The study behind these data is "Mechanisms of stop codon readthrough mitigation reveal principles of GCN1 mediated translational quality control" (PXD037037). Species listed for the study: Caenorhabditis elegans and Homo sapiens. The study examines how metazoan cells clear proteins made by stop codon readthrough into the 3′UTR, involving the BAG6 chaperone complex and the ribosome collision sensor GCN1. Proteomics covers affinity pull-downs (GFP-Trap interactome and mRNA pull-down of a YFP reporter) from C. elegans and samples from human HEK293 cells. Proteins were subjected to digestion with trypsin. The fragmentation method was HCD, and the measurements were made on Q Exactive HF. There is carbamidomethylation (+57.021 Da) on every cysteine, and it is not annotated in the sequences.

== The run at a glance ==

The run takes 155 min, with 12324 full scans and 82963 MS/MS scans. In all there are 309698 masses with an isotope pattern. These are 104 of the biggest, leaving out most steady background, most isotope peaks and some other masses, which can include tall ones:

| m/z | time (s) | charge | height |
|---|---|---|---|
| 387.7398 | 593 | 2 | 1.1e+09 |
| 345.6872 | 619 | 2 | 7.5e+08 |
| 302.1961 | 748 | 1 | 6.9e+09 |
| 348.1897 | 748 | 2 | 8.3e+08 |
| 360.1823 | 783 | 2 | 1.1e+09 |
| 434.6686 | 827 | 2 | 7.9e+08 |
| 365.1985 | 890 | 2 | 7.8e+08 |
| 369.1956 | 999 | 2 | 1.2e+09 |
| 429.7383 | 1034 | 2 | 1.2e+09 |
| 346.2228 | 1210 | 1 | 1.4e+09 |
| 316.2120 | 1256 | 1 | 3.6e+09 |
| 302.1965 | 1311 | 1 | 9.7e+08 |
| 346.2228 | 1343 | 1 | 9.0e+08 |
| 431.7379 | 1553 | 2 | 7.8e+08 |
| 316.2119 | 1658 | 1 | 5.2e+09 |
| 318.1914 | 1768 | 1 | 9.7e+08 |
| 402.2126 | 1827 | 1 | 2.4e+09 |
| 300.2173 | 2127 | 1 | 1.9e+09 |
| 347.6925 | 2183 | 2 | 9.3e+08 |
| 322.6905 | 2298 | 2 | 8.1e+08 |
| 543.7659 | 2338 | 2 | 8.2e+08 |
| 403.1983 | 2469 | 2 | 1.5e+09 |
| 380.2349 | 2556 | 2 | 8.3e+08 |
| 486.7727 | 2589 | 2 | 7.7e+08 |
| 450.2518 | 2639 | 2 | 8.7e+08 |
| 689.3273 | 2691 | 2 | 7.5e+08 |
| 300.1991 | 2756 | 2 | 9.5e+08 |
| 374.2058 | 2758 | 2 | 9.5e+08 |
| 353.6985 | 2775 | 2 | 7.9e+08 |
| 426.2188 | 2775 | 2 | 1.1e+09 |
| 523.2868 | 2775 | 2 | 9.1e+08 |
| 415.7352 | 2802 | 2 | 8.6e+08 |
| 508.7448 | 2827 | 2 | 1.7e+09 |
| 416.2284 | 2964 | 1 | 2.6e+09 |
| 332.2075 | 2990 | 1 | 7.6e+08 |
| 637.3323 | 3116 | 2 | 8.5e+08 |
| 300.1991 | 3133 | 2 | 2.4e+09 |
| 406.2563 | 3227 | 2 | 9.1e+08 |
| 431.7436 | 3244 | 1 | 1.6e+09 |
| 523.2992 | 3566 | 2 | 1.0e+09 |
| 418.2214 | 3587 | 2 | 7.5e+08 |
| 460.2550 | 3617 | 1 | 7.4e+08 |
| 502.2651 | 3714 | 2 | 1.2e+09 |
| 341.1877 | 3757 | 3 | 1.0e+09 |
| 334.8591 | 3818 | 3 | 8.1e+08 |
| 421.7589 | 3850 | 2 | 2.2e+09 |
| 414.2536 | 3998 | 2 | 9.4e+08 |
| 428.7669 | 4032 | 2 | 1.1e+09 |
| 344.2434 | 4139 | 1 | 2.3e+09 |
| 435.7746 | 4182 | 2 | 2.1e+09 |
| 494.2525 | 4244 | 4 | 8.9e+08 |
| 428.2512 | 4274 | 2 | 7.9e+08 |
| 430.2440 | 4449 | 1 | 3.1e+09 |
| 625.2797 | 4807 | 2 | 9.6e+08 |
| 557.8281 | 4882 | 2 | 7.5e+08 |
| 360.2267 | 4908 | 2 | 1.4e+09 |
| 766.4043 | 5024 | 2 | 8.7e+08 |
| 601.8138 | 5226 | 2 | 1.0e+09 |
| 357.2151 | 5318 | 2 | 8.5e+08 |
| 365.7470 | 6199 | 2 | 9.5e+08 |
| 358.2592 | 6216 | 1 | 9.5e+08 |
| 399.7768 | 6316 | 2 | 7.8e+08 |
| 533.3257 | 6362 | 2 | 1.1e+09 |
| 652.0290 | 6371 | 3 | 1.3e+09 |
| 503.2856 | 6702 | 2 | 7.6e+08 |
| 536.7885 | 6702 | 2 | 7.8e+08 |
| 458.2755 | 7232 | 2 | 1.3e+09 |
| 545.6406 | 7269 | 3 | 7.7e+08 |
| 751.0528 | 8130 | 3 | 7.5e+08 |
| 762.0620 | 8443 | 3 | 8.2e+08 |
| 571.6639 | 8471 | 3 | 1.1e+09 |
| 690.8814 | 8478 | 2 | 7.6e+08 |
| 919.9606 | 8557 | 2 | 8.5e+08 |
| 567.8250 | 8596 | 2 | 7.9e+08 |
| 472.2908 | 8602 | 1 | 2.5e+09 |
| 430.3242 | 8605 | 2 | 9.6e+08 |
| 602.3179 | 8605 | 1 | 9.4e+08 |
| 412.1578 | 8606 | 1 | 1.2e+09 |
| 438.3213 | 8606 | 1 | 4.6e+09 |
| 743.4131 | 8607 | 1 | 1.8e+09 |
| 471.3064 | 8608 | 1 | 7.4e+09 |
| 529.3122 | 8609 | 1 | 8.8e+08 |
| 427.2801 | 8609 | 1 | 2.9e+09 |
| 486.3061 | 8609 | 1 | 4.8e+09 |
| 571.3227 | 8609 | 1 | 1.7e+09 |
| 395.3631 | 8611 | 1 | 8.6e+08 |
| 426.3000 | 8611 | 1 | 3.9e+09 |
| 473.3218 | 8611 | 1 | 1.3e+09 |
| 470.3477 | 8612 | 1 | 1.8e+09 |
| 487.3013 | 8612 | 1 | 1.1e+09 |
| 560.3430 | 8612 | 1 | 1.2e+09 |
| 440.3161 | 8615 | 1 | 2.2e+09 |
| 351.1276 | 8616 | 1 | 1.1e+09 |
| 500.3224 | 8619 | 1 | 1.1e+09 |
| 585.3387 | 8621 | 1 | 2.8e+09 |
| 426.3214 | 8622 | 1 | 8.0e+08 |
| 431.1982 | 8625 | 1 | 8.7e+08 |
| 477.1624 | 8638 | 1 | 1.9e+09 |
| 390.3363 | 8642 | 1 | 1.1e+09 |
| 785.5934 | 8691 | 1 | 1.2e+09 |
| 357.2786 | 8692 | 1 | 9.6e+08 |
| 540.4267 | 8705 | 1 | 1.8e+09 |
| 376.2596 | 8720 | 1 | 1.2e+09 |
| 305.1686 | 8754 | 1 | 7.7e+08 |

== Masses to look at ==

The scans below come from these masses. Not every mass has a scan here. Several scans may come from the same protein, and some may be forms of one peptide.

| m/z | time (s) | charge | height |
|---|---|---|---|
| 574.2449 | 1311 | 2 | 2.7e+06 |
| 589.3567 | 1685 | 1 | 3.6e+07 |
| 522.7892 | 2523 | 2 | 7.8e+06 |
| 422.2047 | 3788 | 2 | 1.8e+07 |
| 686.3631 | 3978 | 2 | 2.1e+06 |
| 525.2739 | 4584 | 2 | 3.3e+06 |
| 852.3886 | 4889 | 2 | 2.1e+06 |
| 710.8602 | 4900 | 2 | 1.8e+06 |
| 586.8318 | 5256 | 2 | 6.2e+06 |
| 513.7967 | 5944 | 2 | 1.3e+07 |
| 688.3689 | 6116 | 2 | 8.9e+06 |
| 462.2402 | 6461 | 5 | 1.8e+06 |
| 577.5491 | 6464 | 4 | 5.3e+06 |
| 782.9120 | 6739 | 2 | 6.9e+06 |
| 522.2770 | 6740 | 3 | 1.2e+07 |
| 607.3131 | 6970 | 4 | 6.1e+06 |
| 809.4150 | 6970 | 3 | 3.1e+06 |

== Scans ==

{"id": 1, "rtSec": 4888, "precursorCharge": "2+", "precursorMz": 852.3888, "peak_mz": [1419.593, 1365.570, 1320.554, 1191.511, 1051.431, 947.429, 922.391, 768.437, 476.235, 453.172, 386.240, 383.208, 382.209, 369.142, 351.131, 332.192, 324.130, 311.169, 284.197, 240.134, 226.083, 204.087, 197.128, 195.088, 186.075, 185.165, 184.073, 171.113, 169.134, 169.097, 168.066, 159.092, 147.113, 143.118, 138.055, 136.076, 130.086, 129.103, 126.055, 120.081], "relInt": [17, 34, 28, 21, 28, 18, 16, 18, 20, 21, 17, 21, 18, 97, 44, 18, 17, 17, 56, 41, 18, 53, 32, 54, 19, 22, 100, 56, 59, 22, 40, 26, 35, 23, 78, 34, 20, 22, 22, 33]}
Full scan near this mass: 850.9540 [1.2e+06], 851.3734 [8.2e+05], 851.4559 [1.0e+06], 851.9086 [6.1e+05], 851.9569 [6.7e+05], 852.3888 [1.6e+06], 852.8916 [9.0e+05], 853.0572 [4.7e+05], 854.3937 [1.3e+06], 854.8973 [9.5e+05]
Likeliest peptide: AAPVWQECSDDINAK, probability 90%
Source protein: Carboxypeptidase (ctsa-2, Q94269)
Peak identities: 129.103 (y1-H2O), 130.086 (y1-NH3), 147.113 (y1), 159.092 (immonium W), 240.134 (b3), 332.192 (y3), 922.391 (y8), 1051.431 (y9), 1365.570 (y11)

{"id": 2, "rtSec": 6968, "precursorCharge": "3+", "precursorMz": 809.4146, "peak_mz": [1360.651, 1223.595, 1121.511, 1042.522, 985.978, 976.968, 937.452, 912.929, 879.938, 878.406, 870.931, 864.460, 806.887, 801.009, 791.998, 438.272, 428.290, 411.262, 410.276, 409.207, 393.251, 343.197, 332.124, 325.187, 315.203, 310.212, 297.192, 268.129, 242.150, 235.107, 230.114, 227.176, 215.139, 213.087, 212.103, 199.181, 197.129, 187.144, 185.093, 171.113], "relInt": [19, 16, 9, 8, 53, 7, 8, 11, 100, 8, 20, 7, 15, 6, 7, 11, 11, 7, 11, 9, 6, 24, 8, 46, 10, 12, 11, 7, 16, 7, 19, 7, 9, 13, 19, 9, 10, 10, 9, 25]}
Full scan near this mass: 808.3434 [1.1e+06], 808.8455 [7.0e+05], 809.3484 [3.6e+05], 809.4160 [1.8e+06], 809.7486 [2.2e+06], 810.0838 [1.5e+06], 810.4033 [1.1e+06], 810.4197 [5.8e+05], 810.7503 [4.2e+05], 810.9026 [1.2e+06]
Likeliest peptide: LGATLPDPSTLHTEEAREVFDK, probability 90%
Source protein: Lysine--tRNA ligase (kars-1, Q22099)
Peak identities: 171.113 (b2), 185.093 (internal-PS), 187.144 (internal-TL-CO), 197.129 (internal-TL-H2O), 212.103 (internal-GAT-H2O), 213.087 (internal-PD), 215.139 (internal-TL), 230.114 (internal-GAT), 242.150 (b3), 315.203 (a4), 325.187 (b4-H2O), 343.197 (b4), 409.207 (y3), 438.272 (b5-H2O), 864.460 (y7), 870.931 (y15-H2O^2), 879.938 (y15^2), 937.452 (y16^2), 976.968 (y17-H2O^2), 985.978 (y17^2), 1042.522 (y18^2), 1223.595 (y10), 1360.651 (y11)

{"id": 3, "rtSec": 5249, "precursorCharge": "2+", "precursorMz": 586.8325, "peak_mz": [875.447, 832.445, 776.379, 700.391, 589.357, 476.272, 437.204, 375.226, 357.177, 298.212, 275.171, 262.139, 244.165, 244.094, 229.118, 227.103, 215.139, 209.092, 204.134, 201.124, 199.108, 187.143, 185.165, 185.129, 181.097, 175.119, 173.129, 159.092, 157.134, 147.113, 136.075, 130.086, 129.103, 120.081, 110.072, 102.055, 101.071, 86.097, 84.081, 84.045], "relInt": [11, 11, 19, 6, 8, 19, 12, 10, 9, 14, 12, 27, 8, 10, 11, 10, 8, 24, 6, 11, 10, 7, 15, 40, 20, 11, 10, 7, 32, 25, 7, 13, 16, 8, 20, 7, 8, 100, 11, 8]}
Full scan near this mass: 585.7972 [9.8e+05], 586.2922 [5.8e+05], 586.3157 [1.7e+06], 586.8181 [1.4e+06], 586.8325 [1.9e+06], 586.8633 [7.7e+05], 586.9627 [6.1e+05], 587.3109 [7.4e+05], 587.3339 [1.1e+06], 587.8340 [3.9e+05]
Likeliest peptide: ALLVGDSEIAGK, probability 99%
Source protein: NADAR domain-containing protein (CELE_T24A6.7, O61936)
Peak identities: 84.045 (immonium E-H2O), 84.081 (immonium K-NH3), 86.097 (immonium L/I), 102.055 (immonium E), 129.103 (y1-H2O), 130.086 (y1-NH3), 147.113 (y1), 157.134 (a2), 185.129 (b2), 204.134 (y2), 275.171 (y3), 298.212 (b3), 776.379 (y8), 875.447 (y9)
Another precursor seems to contribute: EPLDQITIDK/2 at m/z 586.31, with 227.103 (b2), 262.139 (y2), 375.226 (y3), 476.272 (y4), 589.357 (y5), 832.445 (y7)

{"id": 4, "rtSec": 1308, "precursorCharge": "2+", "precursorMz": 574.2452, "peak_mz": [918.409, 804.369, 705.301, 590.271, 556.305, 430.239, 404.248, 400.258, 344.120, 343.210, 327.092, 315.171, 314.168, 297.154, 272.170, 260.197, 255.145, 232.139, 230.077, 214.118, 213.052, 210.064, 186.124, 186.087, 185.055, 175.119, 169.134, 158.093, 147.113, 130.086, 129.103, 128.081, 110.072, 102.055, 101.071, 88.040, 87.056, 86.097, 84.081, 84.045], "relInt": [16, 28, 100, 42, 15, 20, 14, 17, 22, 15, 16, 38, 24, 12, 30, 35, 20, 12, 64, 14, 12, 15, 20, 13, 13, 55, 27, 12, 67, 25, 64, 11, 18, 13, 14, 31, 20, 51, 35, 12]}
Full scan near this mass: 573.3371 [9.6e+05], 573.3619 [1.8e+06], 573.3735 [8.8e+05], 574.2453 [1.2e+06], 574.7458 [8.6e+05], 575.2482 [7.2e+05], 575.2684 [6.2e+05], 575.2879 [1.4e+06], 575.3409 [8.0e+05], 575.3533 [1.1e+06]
Likeliest peptide: DNNVDCSAPR, probability 99%
Source protein: Lysine--tRNA ligase (kars-1, Q22099)
Peak identities: 87.056 (immonium N), 88.040 (a1), 158.093 (y1-NH3), 175.119 (y1), 186.124 (internal-NV-CO), 213.052 (b2-NH3), 214.118 (internal-NV), 230.077 (b2), 255.145 (y2-NH3), 272.170 (y2), 327.092 (b3-NH3), 343.210 (y3), 344.120 (b3), 430.239 (y4), 590.271 (y5), 705.301 (y6), 804.369 (y7), 918.409 (y8)

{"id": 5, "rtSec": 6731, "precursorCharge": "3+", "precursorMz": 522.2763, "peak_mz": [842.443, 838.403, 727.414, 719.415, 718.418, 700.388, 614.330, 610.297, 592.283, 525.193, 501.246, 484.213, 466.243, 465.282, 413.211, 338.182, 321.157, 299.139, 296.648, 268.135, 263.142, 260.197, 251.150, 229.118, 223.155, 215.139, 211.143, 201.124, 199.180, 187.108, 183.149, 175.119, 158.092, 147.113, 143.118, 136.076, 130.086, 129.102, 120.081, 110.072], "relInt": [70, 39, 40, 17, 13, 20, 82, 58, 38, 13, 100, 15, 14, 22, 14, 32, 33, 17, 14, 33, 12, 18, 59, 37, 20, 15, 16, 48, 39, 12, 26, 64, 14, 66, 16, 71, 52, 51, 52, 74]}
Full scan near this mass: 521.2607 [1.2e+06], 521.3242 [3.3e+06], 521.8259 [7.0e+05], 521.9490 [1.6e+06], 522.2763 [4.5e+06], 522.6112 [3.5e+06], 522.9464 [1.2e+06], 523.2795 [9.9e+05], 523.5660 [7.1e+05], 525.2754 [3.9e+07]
Likeliest peptide: HLTNSGIDLLYYR, probability 99%
Source protein: Carboxypeptidase (ctsa-2, Q94269)
Peak identities: 110.072 (immonium H), 136.076 (immonium Y), 158.092 (y1-NH3), 175.119 (y1), 201.124 (internal-ID-CO), 215.139 (internal-LT), 223.155 (a2), 229.118 (internal-ID), 251.150 (b2), 268.135 (b5-H2O^2), 296.648 (b6-H2O^2), 321.157 (y2-NH3), 338.182 (y2), 413.211 (y6-NH3^2), 466.243 (b4), 501.246 (y3), 592.283 (b6-H2O), 610.297 (b6), 614.330 (y4), 727.414 (y5), 838.403 (b8), 842.443 (y6)

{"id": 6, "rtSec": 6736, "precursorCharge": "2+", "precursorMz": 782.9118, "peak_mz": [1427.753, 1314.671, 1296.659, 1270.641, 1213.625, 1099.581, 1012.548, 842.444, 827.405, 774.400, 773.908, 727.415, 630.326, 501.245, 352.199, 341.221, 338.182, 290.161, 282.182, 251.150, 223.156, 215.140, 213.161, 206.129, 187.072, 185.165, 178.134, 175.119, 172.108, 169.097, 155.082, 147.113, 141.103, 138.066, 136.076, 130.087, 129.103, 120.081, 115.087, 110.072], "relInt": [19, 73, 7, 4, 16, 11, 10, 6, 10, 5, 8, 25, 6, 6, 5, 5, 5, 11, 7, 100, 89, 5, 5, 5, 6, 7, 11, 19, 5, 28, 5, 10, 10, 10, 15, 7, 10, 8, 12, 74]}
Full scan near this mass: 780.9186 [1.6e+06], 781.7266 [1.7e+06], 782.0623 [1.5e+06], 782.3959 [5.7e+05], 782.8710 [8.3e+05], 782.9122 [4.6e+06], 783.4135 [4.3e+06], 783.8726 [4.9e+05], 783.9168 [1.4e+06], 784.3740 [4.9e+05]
Same neutral mass as scan 5, in a different charge state and at about the same time. The peaks in common include that scan's b2, y1, y2, y3, y5 and y6.
Likeliest peptide: HLTNSGIDLLYYR, probability 99%
Source protein: Carboxypeptidase (ctsa-2, Q94269)
Peak identities: 110.072 (immonium H), 136.076 (immonium Y), 175.119 (y1), 215.140 (internal-LT), 223.156 (a2), 251.150 (b2), 338.182 (y2), 352.199 (b3), 501.245 (y3), 727.415 (y5), 773.908 (parent-H2O^2), 774.400 (parent-NH3^2), 842.444 (y6), 1012.548 (y8), 1099.581 (y9), 1213.625 (y10), 1296.659 (y11-H2O), 1314.671 (y11), 1427.753 (y12)

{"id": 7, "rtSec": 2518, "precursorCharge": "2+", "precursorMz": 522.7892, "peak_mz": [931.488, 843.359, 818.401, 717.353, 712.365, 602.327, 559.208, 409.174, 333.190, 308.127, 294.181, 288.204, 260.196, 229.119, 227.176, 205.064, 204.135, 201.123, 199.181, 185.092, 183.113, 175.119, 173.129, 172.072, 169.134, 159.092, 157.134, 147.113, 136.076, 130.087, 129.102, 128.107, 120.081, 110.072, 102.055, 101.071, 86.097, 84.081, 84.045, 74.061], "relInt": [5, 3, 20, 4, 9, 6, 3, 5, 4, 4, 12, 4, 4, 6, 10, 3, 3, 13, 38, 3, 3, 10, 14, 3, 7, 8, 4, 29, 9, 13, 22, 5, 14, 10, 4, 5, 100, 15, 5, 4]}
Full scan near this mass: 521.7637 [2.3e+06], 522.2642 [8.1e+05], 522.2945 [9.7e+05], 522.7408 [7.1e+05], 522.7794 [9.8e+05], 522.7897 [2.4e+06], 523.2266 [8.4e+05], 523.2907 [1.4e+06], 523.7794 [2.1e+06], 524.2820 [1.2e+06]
Likeliest peptide: ILTDNNNIK, probability 99%
Source protein: Lysine--tRNA ligase (kars-1, Q22099)
Peak identities: 74.061 (immonium T), 84.081 (immonium K-NH3), 86.097 (immonium L/I), 129.102 (y1-H2O), 130.087 (y1-NH3), 147.113 (y1), 199.181 (a2), 227.176 (b2), 260.196 (y2), 602.327 (y5), 717.353 (y6), 818.401 (y7), 931.488 (y8)

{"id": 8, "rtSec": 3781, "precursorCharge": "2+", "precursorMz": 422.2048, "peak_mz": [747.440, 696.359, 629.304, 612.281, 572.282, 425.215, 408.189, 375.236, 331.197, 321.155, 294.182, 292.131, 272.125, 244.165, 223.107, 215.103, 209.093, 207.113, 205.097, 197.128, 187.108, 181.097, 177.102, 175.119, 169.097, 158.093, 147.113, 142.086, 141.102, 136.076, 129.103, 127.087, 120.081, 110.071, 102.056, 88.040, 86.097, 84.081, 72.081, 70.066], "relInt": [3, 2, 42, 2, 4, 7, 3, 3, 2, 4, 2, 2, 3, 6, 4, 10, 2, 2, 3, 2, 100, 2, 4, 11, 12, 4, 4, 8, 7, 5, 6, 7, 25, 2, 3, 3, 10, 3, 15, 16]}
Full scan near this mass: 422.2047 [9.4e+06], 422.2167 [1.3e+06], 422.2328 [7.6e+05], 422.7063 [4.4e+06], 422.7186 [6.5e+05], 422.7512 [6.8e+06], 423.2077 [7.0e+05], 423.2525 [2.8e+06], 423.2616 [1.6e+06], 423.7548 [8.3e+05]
Likeliest peptide: DVGFSYR, probability 55%
Source protein: Carboxypeptidase (ctsa-2, Q94269), if the peptide is right
Peak identities: 72.081 (immonium V), 88.040 (a1), 120.081 (immonium F), 136.076 (immonium Y), 158.093 (y1-NH3), 175.119 (y1), 177.102 (internal-GF-CO), 187.108 (a2), 205.097 (internal-GF), 215.103 (b2), 272.125 (b3), 292.131 (internal-GFS), 321.155 (y2-NH3), 408.189 (y3-NH3), 425.215 (y3), 572.282 (y4), 612.281 (y5-NH3), 629.304 (y5)

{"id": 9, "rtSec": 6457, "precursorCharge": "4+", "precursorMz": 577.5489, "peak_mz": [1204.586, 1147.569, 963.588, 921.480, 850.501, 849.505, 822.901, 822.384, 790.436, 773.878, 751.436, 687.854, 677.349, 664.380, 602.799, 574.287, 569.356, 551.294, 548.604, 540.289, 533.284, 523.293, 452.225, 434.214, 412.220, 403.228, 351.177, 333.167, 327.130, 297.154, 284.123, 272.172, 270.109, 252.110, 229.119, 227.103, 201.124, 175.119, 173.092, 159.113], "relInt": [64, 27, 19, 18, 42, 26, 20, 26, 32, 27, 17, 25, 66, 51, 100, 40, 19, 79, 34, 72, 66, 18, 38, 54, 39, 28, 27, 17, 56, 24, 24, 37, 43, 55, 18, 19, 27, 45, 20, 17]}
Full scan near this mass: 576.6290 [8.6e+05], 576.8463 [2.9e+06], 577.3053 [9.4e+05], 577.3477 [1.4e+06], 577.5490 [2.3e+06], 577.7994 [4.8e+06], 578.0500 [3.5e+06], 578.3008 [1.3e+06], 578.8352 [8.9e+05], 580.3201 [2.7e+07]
Likeliest peptide: HNVTVLPGDGIGPEMLHHVER, probability 99%
Source protein: Isocitrate dehydrogenase [NAD] subunit, mitochondrial (idhg-1, Q20049)
Peak identities: 175.119 (y1), 201.124 (internal-VT), 227.103 (internal-PE), 229.119 (internal-VE), 252.110 (b2), 270.109 (internal-PGD), 284.123 (internal-GPE), 327.130 (internal-PGDG), 333.167 (b3-H2O), 351.177 (b3), 403.228 (y3), 434.214 (b4-H2O), 452.225 (b4), 533.284 (b5-H2O), 540.289 (y4), 548.604 (y15^3), 551.294 (b5), 574.287 (y9^2), 602.799 (y10^2), 664.380 (b6), 677.349 (y5), 687.854 (y12^2), 773.878 (y14^2), 790.436 (y6), 921.480 (y7), 1147.569 (y9), 1204.586 (y10)

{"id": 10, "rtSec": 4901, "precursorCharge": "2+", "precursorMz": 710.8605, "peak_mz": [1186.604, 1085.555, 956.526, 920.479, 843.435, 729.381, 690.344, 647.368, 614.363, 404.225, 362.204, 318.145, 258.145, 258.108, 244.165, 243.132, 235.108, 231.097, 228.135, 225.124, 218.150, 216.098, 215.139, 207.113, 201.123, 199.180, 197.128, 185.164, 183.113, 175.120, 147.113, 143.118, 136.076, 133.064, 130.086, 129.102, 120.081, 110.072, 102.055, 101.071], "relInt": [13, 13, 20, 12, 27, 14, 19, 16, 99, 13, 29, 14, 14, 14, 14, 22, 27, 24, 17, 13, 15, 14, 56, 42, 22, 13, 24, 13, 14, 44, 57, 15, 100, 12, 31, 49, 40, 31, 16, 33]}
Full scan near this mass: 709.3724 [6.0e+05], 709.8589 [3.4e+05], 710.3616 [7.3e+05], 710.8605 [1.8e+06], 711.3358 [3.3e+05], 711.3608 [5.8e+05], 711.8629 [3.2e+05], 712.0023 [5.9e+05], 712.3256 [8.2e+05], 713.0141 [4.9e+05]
Likeliest peptide: AYTELNDPITQR, probability 99%
Source protein: Lysine--tRNA ligase (kars-1, Q22099)
Peak identities: 101.071 (immonium Q), 102.055 (immonium E), 136.076 (immonium Y), 175.120 (y1), 207.113 (a2), 235.108 (b2), 318.145 (b3-H2O), 404.225 (y3), 614.363 (y5), 729.381 (y6), 843.435 (y7), 956.526 (y8), 1085.555 (y9), 1186.604 (y10)

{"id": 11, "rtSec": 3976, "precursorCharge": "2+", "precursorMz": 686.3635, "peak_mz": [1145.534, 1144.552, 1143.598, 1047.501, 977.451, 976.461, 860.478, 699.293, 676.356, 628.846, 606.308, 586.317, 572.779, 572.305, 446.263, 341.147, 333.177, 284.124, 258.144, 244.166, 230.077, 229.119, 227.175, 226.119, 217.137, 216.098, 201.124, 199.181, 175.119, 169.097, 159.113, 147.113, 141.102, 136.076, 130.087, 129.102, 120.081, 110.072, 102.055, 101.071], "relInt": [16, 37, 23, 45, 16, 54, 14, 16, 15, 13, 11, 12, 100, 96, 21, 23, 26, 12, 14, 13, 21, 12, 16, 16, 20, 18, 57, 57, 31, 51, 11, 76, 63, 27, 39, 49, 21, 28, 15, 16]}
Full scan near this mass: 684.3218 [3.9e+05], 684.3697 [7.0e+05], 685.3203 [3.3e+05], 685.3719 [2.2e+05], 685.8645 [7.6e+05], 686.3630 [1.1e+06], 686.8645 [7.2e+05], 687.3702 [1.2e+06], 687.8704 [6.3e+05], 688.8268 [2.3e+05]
Likeliest peptide: ILPAGDQTEIGEK at M+1, probability 90%
Peak identities: 101.071 (immonium Q), 102.055 (immonium E), 129.102 (y1-H2O), 130.087 (y1-NH3), 141.102 (internal-PA-CO), 147.113 (y1), 169.097 (internal-PA), 199.181 (a2), 226.119 (internal-PAG), 227.175 (b2), 258.144 (y2-H2O), 333.177 (y3), 341.147 (internal-PAGD), 446.263 (y4), 572.779 (y11^2), 676.356 (y6), 976.461 (y9), 1047.501 (y10), 1144.552 (y11)

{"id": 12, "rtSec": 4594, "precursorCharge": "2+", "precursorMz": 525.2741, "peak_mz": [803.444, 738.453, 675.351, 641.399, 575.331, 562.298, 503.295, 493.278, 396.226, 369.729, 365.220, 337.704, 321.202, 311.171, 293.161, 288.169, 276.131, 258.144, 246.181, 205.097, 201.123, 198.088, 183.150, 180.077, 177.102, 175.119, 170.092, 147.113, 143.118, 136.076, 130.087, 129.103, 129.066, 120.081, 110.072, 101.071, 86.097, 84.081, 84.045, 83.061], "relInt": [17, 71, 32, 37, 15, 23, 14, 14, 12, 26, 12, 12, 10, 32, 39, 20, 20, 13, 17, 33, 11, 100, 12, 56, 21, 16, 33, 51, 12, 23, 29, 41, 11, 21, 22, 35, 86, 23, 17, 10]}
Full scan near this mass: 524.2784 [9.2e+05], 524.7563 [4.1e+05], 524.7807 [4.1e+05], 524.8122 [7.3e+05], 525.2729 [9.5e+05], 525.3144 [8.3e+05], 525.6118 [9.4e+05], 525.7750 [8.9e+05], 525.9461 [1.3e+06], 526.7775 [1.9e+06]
Likeliest peptide: GFAVGN[Deamidated]GALSR, probability 60%
Source protein: Carboxypeptidase (ctsa-2, Q94269), if the peptide is right
Peak identities: 86.097 (immonium L/I), 120.081 (immonium F), 175.119 (y1), 177.102 (a2), 205.097 (b2), 276.131 (b3), 503.295 (y5), 675.351 (y7)

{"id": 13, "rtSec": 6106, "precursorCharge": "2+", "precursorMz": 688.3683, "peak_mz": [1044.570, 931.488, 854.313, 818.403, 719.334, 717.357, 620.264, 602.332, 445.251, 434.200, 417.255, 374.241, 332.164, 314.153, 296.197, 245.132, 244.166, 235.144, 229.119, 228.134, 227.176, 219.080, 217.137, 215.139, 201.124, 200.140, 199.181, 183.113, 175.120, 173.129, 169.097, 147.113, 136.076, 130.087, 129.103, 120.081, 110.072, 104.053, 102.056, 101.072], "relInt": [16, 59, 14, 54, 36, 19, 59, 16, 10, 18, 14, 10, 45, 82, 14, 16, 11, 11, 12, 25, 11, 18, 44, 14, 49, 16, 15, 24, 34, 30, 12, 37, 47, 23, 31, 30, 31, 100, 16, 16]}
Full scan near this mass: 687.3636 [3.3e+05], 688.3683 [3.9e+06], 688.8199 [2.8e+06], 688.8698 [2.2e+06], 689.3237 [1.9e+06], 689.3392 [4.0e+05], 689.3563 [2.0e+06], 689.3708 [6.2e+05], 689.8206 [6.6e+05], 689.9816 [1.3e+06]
Relative to scan 7, this peptide measures about 331.16 Da heavier. Shared peaks include scan 7's y1, y5, y6, y7 and y8.
Likeliest peptide: LSMILTDNNNIK, probability 99%
Source protein: Lysine--tRNA ligase (kars-1, Q22099)
Peak identities: 104.053 (immonium M), 129.103 (y1-H2O), 130.087 (y1-NH3), 147.113 (y1), 173.129 (a2), 183.113 (b2-H2O), 199.181 (internal-IL-CO), 200.140 (internal-NI-CO), 201.124 (b2), 215.139 (internal-LT), 217.137 (internal-MI-CO), 219.080 (internal-SM), 227.176 (internal-IL), 228.134 (internal-NI), 245.132 (internal-MI), 314.153 (b3-H2O), 332.164 (b3), 374.241 (y3), 417.255 (a4), 445.251 (b4), 602.332 (y5), 717.357 (y6), 818.403 (y7), 931.488 (y8), 1044.570 (y9)

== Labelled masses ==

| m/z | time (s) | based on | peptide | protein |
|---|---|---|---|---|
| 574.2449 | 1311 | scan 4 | DNNVDCSAPR | kars-1 |
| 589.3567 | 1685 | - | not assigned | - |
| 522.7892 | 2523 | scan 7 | ILTDNNNIK | kars-1 |
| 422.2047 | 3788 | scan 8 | DVGFSYR (uncertain) | ctsa-2, if the peptide is right |
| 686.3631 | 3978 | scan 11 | ILPAGDQTEIGEK at M+1 | - |
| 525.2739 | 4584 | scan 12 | GFAVGN[Deamidated]GALSR (uncertain) | ctsa-2, if the peptide is right |
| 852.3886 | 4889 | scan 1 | AAPVWQECSDDINAK | ctsa-2 |
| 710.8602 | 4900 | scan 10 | AYTELNDPITQR | kars-1 |
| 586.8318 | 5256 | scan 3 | ALLVGDSEIAGK | NADAR domain-containing protein (O61936) |
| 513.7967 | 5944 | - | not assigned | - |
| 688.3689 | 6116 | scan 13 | LSMILTDNNNIK | kars-1 |
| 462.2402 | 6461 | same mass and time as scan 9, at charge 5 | HNVTVLPGDGIGPEMLHHVER | idhg-1 |
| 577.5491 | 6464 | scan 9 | HNVTVLPGDGIGPEMLHHVER | idhg-1 |
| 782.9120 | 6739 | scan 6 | HLTNSGIDLLYYR | ctsa-2 |
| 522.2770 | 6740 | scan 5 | HLTNSGIDLLYYR | ctsa-2 |
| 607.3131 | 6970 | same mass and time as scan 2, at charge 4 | LGATLPDPSTLHTEEAREVFDK | kars-1 |
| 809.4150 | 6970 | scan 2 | LGATLPDPSTLHTEEAREVFDK | kars-1 |

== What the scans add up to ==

- Scans 1, 5 and 6: 2 peptides of Carboxypeptidase (ctsa-2, Q94269). These scans cover residues 216-228 and 402-416 of its 2314 residues. Scans 8 and 12 may belong here too.
- Scans 2, 4, 7, 10 and 13: 5 peptides of Lysine--tRNA ligase (kars-1, Q22099). These scans cover residues 384-405, 409-418, 478-489 and 534-545 of its 572 residues.